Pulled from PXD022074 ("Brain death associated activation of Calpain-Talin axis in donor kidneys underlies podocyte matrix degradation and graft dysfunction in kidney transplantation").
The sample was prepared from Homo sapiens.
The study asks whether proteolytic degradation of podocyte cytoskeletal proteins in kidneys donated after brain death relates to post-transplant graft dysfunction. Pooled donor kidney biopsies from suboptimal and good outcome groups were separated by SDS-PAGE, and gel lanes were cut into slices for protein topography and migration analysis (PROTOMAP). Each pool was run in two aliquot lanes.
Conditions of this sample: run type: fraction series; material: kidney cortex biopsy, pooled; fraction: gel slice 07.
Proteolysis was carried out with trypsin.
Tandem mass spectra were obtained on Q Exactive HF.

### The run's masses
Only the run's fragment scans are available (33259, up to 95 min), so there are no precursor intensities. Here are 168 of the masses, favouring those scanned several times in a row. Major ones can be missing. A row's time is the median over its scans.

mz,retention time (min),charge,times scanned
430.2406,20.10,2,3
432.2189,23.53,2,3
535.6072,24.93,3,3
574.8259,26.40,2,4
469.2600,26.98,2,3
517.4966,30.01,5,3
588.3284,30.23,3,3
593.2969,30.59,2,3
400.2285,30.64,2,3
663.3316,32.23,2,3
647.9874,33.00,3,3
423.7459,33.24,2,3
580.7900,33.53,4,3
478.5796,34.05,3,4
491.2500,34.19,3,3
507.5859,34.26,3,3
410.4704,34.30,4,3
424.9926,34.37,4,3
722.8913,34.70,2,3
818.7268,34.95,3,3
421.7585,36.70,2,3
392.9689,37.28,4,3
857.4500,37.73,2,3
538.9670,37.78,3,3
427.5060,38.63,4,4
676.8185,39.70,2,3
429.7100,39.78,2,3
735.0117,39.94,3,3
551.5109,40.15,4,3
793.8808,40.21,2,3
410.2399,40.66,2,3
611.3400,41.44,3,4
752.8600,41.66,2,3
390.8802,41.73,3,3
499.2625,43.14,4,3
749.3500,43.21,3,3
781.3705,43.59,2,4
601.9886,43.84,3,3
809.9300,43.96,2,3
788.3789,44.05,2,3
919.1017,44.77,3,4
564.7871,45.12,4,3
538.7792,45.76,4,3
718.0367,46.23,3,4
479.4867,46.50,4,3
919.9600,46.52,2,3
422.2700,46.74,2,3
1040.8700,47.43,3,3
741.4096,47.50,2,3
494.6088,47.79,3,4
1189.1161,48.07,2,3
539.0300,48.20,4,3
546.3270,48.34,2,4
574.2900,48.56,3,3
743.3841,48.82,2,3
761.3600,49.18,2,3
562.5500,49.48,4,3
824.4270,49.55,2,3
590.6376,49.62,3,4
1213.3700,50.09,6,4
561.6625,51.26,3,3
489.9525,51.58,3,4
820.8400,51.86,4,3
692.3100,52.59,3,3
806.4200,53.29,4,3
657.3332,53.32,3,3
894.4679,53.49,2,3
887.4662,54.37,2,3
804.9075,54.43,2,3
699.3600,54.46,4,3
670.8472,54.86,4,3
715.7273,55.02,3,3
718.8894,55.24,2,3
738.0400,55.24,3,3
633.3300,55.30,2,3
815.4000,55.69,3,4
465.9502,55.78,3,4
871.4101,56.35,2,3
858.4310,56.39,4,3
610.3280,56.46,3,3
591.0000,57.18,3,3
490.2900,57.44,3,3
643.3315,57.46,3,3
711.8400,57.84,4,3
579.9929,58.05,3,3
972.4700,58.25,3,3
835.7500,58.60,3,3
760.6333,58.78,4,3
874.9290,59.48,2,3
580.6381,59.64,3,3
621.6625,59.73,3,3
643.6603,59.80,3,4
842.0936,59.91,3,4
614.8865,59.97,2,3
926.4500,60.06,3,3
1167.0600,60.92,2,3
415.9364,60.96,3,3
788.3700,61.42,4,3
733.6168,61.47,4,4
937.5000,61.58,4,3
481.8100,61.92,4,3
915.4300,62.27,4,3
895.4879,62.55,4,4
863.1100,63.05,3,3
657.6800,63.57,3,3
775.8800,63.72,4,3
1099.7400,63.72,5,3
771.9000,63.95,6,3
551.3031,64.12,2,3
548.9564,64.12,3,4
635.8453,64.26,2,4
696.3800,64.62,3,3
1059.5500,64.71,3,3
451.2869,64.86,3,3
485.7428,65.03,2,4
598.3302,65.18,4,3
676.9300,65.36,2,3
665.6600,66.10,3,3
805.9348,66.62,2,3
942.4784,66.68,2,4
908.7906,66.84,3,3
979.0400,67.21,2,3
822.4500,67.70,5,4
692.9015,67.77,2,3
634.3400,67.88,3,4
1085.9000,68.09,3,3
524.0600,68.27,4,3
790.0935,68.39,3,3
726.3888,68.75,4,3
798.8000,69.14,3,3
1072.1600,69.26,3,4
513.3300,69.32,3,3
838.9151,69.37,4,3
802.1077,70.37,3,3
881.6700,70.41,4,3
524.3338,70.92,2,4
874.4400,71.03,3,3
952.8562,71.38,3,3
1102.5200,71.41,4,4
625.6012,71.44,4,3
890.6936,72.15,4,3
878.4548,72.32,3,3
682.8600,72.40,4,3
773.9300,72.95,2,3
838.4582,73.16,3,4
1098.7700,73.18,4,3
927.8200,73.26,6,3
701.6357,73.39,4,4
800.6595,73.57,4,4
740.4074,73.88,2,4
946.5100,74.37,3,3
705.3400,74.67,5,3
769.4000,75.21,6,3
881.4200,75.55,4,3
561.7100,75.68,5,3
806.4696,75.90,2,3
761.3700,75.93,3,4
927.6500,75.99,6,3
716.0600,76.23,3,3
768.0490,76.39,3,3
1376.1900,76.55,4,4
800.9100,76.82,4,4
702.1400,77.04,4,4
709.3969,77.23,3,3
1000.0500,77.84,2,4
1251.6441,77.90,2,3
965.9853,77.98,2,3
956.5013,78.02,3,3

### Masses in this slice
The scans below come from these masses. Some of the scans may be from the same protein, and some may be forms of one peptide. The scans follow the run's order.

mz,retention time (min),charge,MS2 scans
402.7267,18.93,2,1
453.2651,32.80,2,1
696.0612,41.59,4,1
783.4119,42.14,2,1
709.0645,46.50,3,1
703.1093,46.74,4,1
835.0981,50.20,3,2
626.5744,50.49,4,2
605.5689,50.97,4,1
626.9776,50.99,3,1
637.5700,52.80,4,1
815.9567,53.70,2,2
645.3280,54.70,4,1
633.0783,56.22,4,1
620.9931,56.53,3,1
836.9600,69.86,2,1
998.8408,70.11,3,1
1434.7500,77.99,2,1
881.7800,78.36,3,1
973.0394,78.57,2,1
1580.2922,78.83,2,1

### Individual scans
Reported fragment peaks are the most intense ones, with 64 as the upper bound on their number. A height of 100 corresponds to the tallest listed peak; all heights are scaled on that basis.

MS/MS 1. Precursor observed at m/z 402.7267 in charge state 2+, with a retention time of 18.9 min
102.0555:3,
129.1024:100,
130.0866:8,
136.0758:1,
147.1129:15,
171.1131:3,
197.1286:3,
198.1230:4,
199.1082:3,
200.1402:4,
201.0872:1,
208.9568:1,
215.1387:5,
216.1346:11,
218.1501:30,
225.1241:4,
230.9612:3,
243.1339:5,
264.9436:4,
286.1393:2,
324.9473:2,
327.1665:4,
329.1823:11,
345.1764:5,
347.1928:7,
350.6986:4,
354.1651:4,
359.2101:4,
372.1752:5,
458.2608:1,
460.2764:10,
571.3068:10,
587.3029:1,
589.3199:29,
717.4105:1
Likeliest peptide: SKEIEAK, probability 99%
Identified fragments: 147.1129: y1, 218.1501: y2, 347.1928: y3, 460.2764: y4, 589.3199: y5, 717.4105: y6, 359.2101: y6 2+, 216.1346: b2, 345.1764: b3, 458.2608: b4, 587.3029: b5, 129.1024: y1-H2O, 130.0866: y1-NH3, 200.1402: y2-H2O, 329.1823: y3-H2O, 571.3068: y5-H2O, 350.6986: y6-NH3 2+, 198.1230: b2-H2O, 199.1082: b2-NH3, 327.1665: b3-H2O, 201.0872: int(EA), 215.1387: int(EI-CO), 225.1241: int(EI-H2O), 243.1339: int(EI), 354.1651: int(EIE-H2O), 372.1752: int(EIE), 102.0555: imm E

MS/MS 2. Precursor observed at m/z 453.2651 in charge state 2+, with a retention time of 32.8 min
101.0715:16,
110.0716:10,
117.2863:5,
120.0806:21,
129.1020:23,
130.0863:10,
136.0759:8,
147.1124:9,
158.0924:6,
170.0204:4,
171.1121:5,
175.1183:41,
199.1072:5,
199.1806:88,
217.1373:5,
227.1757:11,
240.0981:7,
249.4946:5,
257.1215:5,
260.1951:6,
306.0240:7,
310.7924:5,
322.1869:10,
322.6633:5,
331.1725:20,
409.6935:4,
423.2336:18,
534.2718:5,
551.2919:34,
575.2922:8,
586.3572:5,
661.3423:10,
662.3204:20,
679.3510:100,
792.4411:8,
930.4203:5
Likeliest peptide: LIQQTFR, probability 99%
Identified fragments: 175.1183: y1, 322.1869: y2, 423.2336: y3, 551.2919: y4, 679.3510: y5, 792.4411: y6, 227.1757: b2, 158.0924: y1-NH3, 534.2718: y4-NH3, 661.3423: y5-H2O, 662.3204: y5-NH3, 331.1725: y5-H2O 2+, 199.1806: a2, 257.1215: int(QQ), 101.0715: imm Q, 120.0806: imm F

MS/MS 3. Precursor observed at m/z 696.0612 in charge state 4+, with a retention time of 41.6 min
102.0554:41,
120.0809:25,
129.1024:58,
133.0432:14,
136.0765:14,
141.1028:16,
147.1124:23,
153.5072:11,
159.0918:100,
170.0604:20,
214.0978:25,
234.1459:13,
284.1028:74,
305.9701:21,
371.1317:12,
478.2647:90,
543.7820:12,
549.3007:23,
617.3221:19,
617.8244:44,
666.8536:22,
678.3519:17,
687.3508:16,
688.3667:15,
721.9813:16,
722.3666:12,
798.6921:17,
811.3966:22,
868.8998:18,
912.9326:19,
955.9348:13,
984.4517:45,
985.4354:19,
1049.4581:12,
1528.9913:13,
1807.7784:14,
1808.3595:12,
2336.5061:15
Likeliest peptide: WNSPAEEGSSDC(cam)EVFSKNHAAPFSK, probability 99%
Identified fragments: 147.1124: y1, 234.1459: y2, 478.2647: y4, 549.3007: y5, 543.7820: y10 2+, 617.3221: y11 2+, 666.8536: y12 2+, 811.3966: y14 2+, 868.8998: y15 2+, 955.9348: y17 2+, 984.4517: y18 2+, 798.6921: y22 3+, 129.1024: y1-H2O, 722.3666: y13-H2O 2+, 284.1028: b2-NH3, 371.1317: b3-NH3, 102.0554: imm E, 120.0809: imm F, 133.0432: imm C(cam), 159.0918: imm W

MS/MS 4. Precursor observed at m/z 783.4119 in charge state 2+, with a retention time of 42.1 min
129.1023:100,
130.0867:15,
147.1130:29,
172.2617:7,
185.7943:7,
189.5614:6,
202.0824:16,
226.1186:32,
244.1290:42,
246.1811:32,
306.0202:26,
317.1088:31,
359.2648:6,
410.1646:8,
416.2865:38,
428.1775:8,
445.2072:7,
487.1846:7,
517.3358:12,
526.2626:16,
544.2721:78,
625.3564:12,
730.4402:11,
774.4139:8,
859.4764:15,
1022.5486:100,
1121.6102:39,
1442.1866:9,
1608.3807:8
Likeliest peptide: SNDKVYENVTGLVK, probability 99%
Identified fragments: 147.1130: y1, 246.1811: y2, 359.2648: y3, 416.2865: y4, 517.3358: y5, 730.4402: y7, 859.4764: y8, 1022.5486: y9, 1121.6102: y10, 625.3564: y11 2+, 202.0824: b2, 317.1088: b3, 445.2072: b4, 544.2721: b5, 129.1023: y1-H2O, 130.0867: y1-NH3, 428.1775: b4-NH3, 526.2626: b5-H2O, 774.4139: p-H2O 2+, 244.1290: int(DK)

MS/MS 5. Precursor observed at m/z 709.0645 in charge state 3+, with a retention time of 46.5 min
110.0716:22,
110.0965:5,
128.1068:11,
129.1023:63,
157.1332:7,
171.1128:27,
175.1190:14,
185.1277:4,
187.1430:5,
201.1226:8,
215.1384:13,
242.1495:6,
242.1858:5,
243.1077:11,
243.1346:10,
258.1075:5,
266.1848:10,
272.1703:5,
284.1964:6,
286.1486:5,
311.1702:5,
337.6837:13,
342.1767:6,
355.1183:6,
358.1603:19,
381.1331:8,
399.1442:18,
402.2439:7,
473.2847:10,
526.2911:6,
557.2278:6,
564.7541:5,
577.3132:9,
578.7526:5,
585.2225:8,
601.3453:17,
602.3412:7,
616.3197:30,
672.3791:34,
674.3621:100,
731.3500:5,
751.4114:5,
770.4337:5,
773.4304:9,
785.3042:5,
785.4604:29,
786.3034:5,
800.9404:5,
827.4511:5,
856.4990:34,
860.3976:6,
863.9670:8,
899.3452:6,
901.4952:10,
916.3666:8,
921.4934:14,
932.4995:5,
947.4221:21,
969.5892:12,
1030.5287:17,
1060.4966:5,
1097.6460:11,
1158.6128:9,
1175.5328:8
Likeliest peptide: (ac)-LKNQVTQLKEQVPGFTPR, probability 85% or anything else, probability 15%
Identified fragments: 175.1190: y1, 272.1703: y2, 577.3132: y5, 674.3621: y6, 337.6837: y6 2+, 773.4304: y7, 901.4952: y8, 1030.5287: y9, 1158.6128: y10, 921.4934: y16 2+, 284.1964: b2, 526.2911: b4, 266.1848: b2-H2O, 128.1068: a1, 342.1767: int(NQV)

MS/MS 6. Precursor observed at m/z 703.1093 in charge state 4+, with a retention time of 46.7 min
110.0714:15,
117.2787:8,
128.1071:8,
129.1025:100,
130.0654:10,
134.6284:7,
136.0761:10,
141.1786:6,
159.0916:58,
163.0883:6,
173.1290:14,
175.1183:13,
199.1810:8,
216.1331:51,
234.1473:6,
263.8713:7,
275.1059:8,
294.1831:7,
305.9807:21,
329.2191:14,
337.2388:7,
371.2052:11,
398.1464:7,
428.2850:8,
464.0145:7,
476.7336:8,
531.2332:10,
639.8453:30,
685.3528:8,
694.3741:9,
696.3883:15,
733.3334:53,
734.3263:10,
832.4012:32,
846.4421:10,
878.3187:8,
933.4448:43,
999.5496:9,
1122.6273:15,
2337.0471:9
Likeliest peptide: SKIVGAPM(ox)HDLLLWNNATVTTC(cam)HSK, probability 99%
Identified fragments: 234.1473: y2, 371.2052: y3, 531.2332: y4, 733.3334: y6, 832.4012: y7, 933.4448: y8, 216.1331: b2, 329.2191: b3, 428.2850: b4, 639.8453: b12 2+, 696.3883: b13 2+, 846.4421: b15 2+, 129.1025: y1-H2O, 110.0714: imm H, 159.0916: imm W

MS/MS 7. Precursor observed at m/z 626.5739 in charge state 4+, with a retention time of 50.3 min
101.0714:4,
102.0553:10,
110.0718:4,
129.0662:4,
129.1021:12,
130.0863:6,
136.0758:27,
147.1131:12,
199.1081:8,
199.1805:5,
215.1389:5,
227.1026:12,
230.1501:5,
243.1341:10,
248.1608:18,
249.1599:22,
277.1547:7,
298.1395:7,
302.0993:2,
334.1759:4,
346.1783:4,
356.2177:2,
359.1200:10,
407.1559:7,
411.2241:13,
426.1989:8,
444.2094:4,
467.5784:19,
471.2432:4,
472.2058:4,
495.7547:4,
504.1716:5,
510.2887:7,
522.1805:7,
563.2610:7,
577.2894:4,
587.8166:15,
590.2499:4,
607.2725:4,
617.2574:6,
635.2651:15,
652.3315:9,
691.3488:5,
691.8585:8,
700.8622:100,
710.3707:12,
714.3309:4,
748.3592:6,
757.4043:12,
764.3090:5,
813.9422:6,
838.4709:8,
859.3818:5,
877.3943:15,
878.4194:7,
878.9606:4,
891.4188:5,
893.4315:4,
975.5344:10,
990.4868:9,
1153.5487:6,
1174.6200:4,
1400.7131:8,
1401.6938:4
Likeliest peptide: IYGADDIELLPEAQHKAEVYTK, probability 99%
Identified fragments: 147.1131: y1, 248.1608: y2, 411.2241: y3, 510.2887: y4, 710.3707: y6, 838.4709: y7, 975.5344: y8, 1174.6200: y10, 587.8166: y10 2+, 652.3315: y11 2+, 700.8622: y12 2+, 467.5784: y12 3+, 757.4043: y13 2+, 813.9422: y14 2+, 277.1547: b2, 334.1759: b3, 635.2651: b6, 748.3592: b7, 877.3943: b8, 990.4868: b9, 1400.7131: b13, 129.1021: y1-H2O, 130.0863: y1-NH3, 230.1501: y2-H2O, 691.8585: y12-H2O 2+, 617.2574: b6-H2O, 859.3818: b8-H2O, 249.1599: a2, 607.2725: a6, 129.0662: int(GA), 199.1081: int(PE-CO), 215.1389: int(IE-CO), 227.1026: int(PE), 243.1341: int(IE), 298.1395: int(PEA), 302.0993: int(ADD), 356.2177: int(IEL), 359.1200: int(GADD), 407.1559: int(YGAD), 426.1989: int(PEAQ), 471.2432: int(DIEL), 563.2610: int(PEAQH), 691.3488: int(PEAQHK), 101.0714: imm Q, 102.0553: imm E, 110.0718: imm H, 136.0758: imm Y

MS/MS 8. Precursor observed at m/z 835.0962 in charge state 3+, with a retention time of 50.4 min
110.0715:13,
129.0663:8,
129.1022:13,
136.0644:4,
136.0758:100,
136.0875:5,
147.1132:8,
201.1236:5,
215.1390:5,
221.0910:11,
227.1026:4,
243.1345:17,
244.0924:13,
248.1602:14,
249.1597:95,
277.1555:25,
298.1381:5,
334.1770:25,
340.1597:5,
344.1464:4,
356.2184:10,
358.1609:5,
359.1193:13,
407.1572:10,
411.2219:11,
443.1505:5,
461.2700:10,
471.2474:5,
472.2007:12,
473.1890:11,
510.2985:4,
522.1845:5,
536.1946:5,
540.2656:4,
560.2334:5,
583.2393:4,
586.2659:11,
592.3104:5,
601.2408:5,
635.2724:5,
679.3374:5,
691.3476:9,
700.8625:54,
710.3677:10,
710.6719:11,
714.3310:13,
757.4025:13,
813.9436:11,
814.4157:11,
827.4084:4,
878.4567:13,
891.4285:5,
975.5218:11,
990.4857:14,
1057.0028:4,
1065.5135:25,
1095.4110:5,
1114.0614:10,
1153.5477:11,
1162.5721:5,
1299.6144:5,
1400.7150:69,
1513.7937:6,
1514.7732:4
Same neutral mass as scan 7, in a different charge state and at about the same time. Recurring here: scan 7's y2, y3, y4, y6, y8, y12 2+, y13 2+ and y14 2+.
Likeliest peptide: IYGADDIELLPEAQHKAEVYTK, probability 99%
Identified fragments: 147.1132: y1, 248.1602: y2, 411.2219: y3, 510.2985: y4, 710.3677: y6, 975.5218: y8, 700.8625: y12 2+, 1513.7937: y13, 757.4025: y13 2+, 813.9436: y14 2+, 878.4567: y15 2+, 1114.0614: y20 2+, 277.1555: b2, 334.1770: b3, 635.2724: b6, 990.4857: b9, 1400.7150: b13, 129.1022: y1-H2O, 249.1597: a2, 129.0663: int(GA), 215.1390: int(IE-CO), 221.0910: int(YG), 227.1026: int(PE), 243.1345: int(IE), 244.0924: int(GAD), 298.1381: int(PEA), 344.1464: int(DDI), 356.2184: int(IEL), 358.1609: int(DIE), 359.1193: int(GADD), 407.1572: int(YGAD), 471.2474: int(DIEL), 473.1890: int(DDIE), 691.3476: int(PEAQHK), 110.0715: imm H, 136.0758: imm Y
Apparently also in the isolation window: SGNSDVYENEIPGGQYTNLHFQAHSMGLGSK, charge 4, m/z 835.14; its peaks: 461.2700: y5, 560.2334: b6, 592.3104: y6, 1162.5721: y11

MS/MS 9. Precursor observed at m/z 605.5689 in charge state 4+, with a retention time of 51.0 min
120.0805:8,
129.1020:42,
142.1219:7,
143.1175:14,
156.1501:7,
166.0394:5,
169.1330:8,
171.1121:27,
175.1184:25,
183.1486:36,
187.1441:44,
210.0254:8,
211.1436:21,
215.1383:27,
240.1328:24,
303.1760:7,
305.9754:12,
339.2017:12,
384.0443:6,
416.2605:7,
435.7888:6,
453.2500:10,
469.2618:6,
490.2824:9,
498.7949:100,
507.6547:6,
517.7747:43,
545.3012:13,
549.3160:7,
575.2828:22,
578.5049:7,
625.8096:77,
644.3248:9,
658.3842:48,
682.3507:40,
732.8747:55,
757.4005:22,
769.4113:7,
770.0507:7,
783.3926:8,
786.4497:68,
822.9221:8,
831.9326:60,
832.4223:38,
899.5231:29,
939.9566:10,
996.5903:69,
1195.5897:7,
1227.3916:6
Likeliest peptide: LGIEKTDPTTLTDEEINRFAR, probability 99%
Identified fragments: 175.1184: y1, 549.3160: y4, 453.2500: y7 2+, 517.7747: y8 2+, 575.2828: y9 2+, 625.8096: y10 2+, 682.3507: y11 2+, 732.8747: y12 2+, 783.3926: y13 2+, 831.9326: y14 2+, 939.9566: y16 2+, 171.1121: b2, 757.4005: b7, 822.9221: y14-H2O 2+, 143.1175: a2, 120.0805: imm F

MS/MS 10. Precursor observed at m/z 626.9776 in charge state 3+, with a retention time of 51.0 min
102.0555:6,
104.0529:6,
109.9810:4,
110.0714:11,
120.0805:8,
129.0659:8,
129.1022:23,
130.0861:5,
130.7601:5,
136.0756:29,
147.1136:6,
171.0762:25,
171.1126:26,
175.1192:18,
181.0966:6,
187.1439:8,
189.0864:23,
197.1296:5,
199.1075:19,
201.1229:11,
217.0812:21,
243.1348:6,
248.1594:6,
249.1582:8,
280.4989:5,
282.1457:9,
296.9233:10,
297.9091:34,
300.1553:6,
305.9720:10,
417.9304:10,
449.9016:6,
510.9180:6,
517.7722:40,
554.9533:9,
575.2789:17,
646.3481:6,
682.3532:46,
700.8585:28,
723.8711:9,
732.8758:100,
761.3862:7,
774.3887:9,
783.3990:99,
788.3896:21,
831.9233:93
Compared with scan 9, the neutral mass is about 540.34 Da lighter. Recurring here: scan 9's y1, y8 2+, y9 2+, y11 2+, y12 2+, y13 2+ and y14 2+.
Likeliest peptide: TDPTTLTDEEINRFAR, probability 90%
Identified fragments: 175.1192: y1, 517.7722: y8 2+, 575.2789: y9 2+, 682.3532: y11 2+, 732.8758: y12 2+, 783.3990: y13 2+, 831.9233: y14 2+, 554.9533: y14 3+, 217.0812: b2, 646.3481: y5-NH3, 723.8711: y12-H2O 2+, 774.3887: y13-H2O 2+, 189.0864: a2, 171.1126: int(PT-CO), 181.0966: int(PT-H2O), 199.1075: int(PT), 243.1348: int(EI), 282.1457: int(PTT-H2O), 300.1553: int(PTT), 102.0555: imm E, 120.0805: imm F

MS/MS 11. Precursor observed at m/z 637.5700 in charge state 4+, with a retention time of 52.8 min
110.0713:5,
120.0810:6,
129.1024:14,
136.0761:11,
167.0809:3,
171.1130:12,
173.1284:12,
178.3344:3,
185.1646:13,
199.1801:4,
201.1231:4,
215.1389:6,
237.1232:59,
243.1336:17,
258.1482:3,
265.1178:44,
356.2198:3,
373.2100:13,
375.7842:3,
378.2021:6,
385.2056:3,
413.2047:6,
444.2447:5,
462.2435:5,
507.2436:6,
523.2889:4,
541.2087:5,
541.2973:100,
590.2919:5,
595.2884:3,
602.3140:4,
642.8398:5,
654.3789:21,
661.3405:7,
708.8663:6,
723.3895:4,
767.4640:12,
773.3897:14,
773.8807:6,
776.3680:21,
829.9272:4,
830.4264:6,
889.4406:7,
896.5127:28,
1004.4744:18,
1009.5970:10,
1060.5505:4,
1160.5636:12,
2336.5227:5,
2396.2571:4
Likeliest peptide: no peptide assigned

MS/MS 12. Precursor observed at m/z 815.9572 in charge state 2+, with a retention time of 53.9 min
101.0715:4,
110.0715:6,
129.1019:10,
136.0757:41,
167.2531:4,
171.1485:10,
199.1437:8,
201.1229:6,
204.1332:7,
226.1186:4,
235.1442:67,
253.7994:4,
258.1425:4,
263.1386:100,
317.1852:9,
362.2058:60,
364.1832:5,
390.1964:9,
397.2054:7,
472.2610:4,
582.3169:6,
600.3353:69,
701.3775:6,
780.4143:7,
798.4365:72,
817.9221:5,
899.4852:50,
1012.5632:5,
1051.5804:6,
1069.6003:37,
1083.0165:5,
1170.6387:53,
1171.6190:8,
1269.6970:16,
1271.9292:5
Likeliest peptide: YVVVTGITPTPLGEGK, probability 99%
Identified fragments: 204.1332: y2, 390.1964: y4, 600.3353: y6, 701.3775: y7, 798.4365: y8, 899.4852: y9, 1012.5632: y10, 1069.6003: y11, 1170.6387: y12, 1269.6970: y13, 263.1386: b2, 362.2058: b3, 129.1019: y1-H2O, 582.3169: y6-H2O, 780.4143: y8-H2O, 1051.5804: y11-H2O, 235.1442: a2, 171.1485: int(VV-CO), 199.1437: int(VV), 201.1229: int(VT), 258.1425: int(VTG), 397.2054: int(TPTP), 136.0757: imm Y

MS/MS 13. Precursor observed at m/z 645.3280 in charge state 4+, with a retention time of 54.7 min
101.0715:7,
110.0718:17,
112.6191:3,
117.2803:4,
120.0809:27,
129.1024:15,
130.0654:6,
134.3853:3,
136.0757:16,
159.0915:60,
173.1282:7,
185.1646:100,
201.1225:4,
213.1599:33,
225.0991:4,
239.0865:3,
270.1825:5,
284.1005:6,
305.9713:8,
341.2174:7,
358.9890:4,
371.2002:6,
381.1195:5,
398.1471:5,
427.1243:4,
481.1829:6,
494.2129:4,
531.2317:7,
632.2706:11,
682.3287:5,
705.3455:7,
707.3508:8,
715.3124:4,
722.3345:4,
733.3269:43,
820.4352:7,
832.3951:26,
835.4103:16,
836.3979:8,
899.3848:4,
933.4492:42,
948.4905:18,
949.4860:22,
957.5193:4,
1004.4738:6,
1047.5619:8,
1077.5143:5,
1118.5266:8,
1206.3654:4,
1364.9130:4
Relative to scan 6, this peptide measures about 231.13 Da lighter. Recurring here: that scan's y3, y4, y6, y7 and y8.
Likeliest peptide: IVGAPMHDLLLWNNATVTTC(cam)HSK, probability 99%
Identified fragments: 371.2002: y3, 531.2317: y4, 632.2706: y5, 733.3269: y6, 832.3951: y7, 933.4492: y8, 1004.4738: y9, 1118.5266: y10, 213.1599: b2, 270.1825: b3, 341.2174: b4, 1047.5619: b10, 129.1024: y1-H2O, 715.3124: y6-H2O, 185.1646: a2, 173.1282: int(TV-CO), 201.1225: int(TV), 225.0991: int(HS), 481.1829: int(PMHD), 707.3508: int(PMHDLL), 110.0718: imm H, 159.0915: imm W

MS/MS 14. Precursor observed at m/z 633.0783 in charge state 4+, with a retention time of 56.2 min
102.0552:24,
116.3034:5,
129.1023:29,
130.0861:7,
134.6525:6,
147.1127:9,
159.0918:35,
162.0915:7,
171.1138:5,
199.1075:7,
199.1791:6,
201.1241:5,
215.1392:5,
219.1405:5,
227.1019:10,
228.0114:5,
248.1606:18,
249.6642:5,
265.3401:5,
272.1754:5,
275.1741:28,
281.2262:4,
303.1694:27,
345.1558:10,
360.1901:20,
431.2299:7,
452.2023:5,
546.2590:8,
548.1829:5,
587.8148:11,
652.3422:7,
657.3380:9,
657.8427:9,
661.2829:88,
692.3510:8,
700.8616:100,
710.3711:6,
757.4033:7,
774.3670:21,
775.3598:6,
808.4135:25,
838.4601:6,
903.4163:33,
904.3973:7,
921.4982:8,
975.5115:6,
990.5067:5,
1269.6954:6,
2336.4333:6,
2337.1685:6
Relative to scan 8, the neutral mass is about 26.02 Da heavier. Shared peaks include that scan's y1, y2, y6, y12 2+ and y13 2+. Shifted by that mass: that scan's b2 to 303.1694, b3 to 360.1901, b6 to 661.2829.
Likeliest peptide: (+26)-IYGADDIELLPEAQHKAEVYTK, probability 90%
Identified fragments: 147.1127: y1, 248.1606: y2, 710.3711: y6, 838.4601: y7, 587.8148: y10 2+, 652.3422: y11 2+, 700.8616: y12 2+, 757.4033: y13 2+, 303.1694: b2, 360.1901: b3, 431.2299: b4, 546.2590: b5, 661.2829: b6, 774.3670: b7, 903.4163: b8, 129.1023: y1-H2O, 130.0861: y1-NH3, 275.1741: a2, 199.1075: int(PE-CO), 227.1019: int(PE), 102.0552: imm E

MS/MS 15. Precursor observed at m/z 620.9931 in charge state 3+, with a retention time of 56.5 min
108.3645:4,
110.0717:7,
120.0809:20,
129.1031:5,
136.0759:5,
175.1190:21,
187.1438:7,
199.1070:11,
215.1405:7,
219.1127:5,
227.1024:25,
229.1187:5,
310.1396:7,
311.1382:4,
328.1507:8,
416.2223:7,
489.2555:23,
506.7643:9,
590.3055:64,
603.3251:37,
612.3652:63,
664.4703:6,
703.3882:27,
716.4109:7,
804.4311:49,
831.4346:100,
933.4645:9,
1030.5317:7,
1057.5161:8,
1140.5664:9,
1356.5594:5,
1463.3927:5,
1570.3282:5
Likeliest peptide: FARLDIDPETITWQR, probability 99%
Identified fragments: 175.1190: y1, 489.2555: y3, 590.3055: y4, 703.3882: y5, 804.4311: y6, 1030.5317: y8, 219.1127: b2, 603.3251: b5, 716.4109: b6, 831.4346: b7, 416.2223: b7 2+, 1057.5161: b9, 506.7643: y8-H2O 2+, 1140.5664: b10-H2O, 187.1438: int(TI-CO), 199.1070: int(PE-CO), 215.1405: int(TI), 227.1024: int(PE), 229.1187: int(LD), 310.1396: int(PET-H2O), 328.1507: int(PET), 120.0809: imm F

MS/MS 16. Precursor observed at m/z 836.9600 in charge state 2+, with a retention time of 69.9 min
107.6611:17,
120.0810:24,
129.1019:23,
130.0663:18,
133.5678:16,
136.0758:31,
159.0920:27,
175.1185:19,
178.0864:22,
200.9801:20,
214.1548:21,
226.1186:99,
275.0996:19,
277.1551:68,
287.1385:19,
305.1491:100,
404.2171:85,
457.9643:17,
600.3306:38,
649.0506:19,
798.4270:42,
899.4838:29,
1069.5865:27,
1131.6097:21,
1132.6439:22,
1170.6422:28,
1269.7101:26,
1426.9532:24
Likeliest peptide: (ac)-YVVVTGITPTPLGEGK, probability 40% or anything else, probability 60%
Identified fragments: 600.3306: y6, 798.4270: y8, 899.4838: y9, 1069.5865: y11, 1269.7101: y13, 305.1491: b2, 404.2171: b3, 1170.6422: b11, 129.1019: y1-H2O, 287.1385: b2-H2O, 178.0864: a1, 277.1551: a2, 136.0758: imm Y

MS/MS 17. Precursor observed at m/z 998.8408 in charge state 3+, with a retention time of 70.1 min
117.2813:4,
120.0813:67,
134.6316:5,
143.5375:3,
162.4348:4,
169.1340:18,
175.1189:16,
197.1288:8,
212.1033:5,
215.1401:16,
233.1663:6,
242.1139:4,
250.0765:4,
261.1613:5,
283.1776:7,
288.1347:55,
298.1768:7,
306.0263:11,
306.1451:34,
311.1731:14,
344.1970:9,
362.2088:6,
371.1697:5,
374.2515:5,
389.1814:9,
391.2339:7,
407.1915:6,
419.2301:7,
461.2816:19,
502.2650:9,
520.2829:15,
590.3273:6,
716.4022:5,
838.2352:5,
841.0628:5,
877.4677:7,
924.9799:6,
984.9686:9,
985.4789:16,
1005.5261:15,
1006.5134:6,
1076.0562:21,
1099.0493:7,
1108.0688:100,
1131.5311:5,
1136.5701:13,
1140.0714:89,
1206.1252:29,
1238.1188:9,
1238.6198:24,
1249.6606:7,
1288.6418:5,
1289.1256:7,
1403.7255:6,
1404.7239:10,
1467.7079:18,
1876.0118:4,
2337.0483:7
Likeliest peptide: ASFITPVPGGVGPM(ox)TVAM(ox)LMQSTVESAKR, probability 99%
Identified fragments: 175.1189: y1, 374.2515: y3, 461.2816: y4, 590.3273: y5, 877.4677: y8, 1005.5261: y9, 1136.5701: y10, 1249.6606: y11, 1467.7079: y13, 984.9686: y18 2+, 1140.0714: y22 2+, 1238.1188: y24 2+, 1288.6418: y25 2+, 306.1451: b3, 419.2301: b4, 520.2829: b5, 716.4022: b7, 1403.7255: y13-CH4SO, 1108.0688: y22-CH4SO 2+, 1131.5311: y22-NH3 2+, 1206.1252: y24-CH4SO 2+, 288.1347: b3-H2O, 502.2650: b5-H2O, 391.2339: a4, 169.1340: int(PV-CO), 197.1288: int(PV), 212.1033: int(PGG), 215.1401: int(IT), 233.1663: int(FI-CO), 261.1613: int(FI), 298.1768: int(TPV), 311.1731: int(VPGG), 344.1970: int(FIT-H2O), 362.2088: int(FIT), 120.0813: imm F, 985.4789: y18 2+ 13C, 1238.6198: y24 2+ 13C, 1404.7239: y13-CH4SO 13C

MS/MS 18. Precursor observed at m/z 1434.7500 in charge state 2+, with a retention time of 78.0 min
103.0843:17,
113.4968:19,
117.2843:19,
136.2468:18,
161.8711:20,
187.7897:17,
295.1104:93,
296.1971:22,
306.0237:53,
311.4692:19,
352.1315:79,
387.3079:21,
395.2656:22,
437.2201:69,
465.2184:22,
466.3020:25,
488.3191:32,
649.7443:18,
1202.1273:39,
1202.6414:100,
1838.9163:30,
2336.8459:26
Likeliest peptide: M(ox)FGIPVVVAVNAFKTDTESELDLISR selected as M+1, probability 60% or anything else, probability 40%
Identified fragments: 488.3191: y4, 1838.9163: y16, 1202.1273: y22 2+, 295.1104: b2, 352.1315: b3, 465.2184: b4, 437.2201: a4, 296.1971: int(PVV), 395.2656: int(PVVV), 466.3020: int(PVVVA)

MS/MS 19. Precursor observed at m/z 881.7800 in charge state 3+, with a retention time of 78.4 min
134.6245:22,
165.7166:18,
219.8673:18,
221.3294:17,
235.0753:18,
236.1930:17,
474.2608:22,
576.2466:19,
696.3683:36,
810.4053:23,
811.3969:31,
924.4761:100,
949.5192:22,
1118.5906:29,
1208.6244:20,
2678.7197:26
Likeliest peptide: SM(ox)TASLSDARDALVNAVIDSLSAYR selected as M+1, probability 90%
Identified fragments: 696.3683: y6, 811.3969: y7, 924.4761: y8, 1208.6244: y11, 1118.5906: y21 2+, 235.0753: b2, 576.2466: b11 2+

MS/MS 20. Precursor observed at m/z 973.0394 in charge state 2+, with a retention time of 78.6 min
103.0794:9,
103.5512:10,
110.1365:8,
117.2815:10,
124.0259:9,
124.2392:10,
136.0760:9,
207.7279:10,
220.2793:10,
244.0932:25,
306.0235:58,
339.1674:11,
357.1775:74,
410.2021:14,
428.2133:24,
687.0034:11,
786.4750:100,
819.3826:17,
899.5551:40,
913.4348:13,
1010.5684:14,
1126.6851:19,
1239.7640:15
Likeliest peptide: (ac)-SNLAYDIVQLPTGLTGIK, probability 40% or anything else, probability 60%
Identified fragments: 786.4750: y8, 899.5551: y9, 1126.6851: y11, 1239.7640: y12, 244.0932: b2, 357.1775: b3, 428.2133: b4, 819.3826: b7, 339.1674: b3-H2O, 410.2021: b4-H2O, 136.0760: imm Y

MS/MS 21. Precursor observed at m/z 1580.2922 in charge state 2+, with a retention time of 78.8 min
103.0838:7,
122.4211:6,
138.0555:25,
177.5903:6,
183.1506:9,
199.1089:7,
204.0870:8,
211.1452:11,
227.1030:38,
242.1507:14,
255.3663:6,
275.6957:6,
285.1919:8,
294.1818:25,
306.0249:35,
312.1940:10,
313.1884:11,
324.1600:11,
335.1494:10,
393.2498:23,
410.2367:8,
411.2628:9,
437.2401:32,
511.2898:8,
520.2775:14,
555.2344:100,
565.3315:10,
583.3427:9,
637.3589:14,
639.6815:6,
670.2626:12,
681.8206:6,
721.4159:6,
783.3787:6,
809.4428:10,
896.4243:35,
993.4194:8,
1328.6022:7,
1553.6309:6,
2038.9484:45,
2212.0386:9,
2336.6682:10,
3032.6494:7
Likeliest peptide: IAGAPEPLTVTAPSLTIAENMADLIDGYC(cam)R, probability 90%
Identified fragments: 335.1494: y2, 555.2344: y4, 670.2626: y5, 896.4243: y7, 2038.9484: y18, 242.1507: b3, 313.1884: b4, 410.2367: b5, 285.1919: a4, 294.1818: int(PLT-H2O), 312.1940: int(PLT), 411.2628: int(PLTV), 437.2401: int(PEPL), 583.3427: int(PLTVTA), 637.3589: int(PEPLTV)

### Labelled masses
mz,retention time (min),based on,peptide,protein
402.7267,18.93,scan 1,SKEIEAK,HSPA4 (or a close relative)
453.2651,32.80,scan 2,LIQQTFR,PTK2
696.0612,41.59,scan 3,WNSPAEEGSSDC(cam)EVFSKNHAAPFSK,HSPA4
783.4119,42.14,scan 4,SNDKVYENVTGLVK,PTK2
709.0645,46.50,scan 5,(ac)-LKNQVTQLKEQVPGFTPR,MTHFD1
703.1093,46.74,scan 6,SKIVGAPM(ox)HDLLLWNNATVTTC(cam)HSK,MTHFD1
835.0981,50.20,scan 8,IYGADDIELLPEAQHKAEVYTK,MTHFD1
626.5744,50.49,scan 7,IYGADDIELLPEAQHKAEVYTK,MTHFD1
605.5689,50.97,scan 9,LGIEKTDPTTLTDEEINRFAR,MTHFD1
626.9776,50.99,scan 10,TDPTTLTDEEINRFAR,MTHFD1
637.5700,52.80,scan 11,unknown,-
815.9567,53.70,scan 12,YVVVTGITPTPLGEGK,MTHFD1
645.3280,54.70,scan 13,IVGAPMHDLLLWNNATVTTC(cam)HSK,MTHFD1
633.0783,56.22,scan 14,(+26)-IYGADDIELLPEAQHKAEVYTK,MTHFD1
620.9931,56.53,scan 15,FARLDIDPETITWQR,MTHFD1
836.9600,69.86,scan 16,(ac)-YVVVTGITPTPLGEGK (only a guess),"MTHFD1, if the peptide is right"
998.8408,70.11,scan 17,ASFITPVPGGVGPM(ox)TVAM(ox)LMQSTVESAKR,MTHFD1
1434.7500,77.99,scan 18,M(ox)FGIPVVVAVNAFKTDTESELDLISR selected as M+1 (uncertain),"MTHFD1, if the peptide is right"
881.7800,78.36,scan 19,SM(ox)TASLSDARDALVNAVIDSLSAYR selected as M+1,SEC24A
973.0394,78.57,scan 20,(ac)-SNLAYDIVQLPTGLTGIK (only a guess),"HSPA4, if the peptide is right"
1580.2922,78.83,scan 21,IAGAPEPLTVTAPSLTIAENMADLIDGYC(cam)R,PTK2

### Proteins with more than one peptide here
- Scans 1 and 3: 2 peptides of Heat shock 70 kDa protein 4 (HSPA4, P34932). These scans cover residues 406-430 and 765-771 of its 840 residues. 1 of the peptides could also come from a close relative. Scan 20 may belong here too.
- Scans 2, 4 and 21: 3 peptides of Focal adhesion kinase 1 (PTK2, Q05397). These scans cover residues 223-229, 320-349 and 920-933 of its 1052 residues.
- Scans 5, 6, 7, 8, 9, 10, 12, 13, 14, 15 and 17: 9 peptides of C-1-tetrahydrofolate synthase, cytoplasmic (MTHFD1, P11586). These scans cover residues 20-37, 174-198, 265-293, 371-386, 500-532 and 833-854 of its 935 residues. Scans 16 and 18 may belong here too.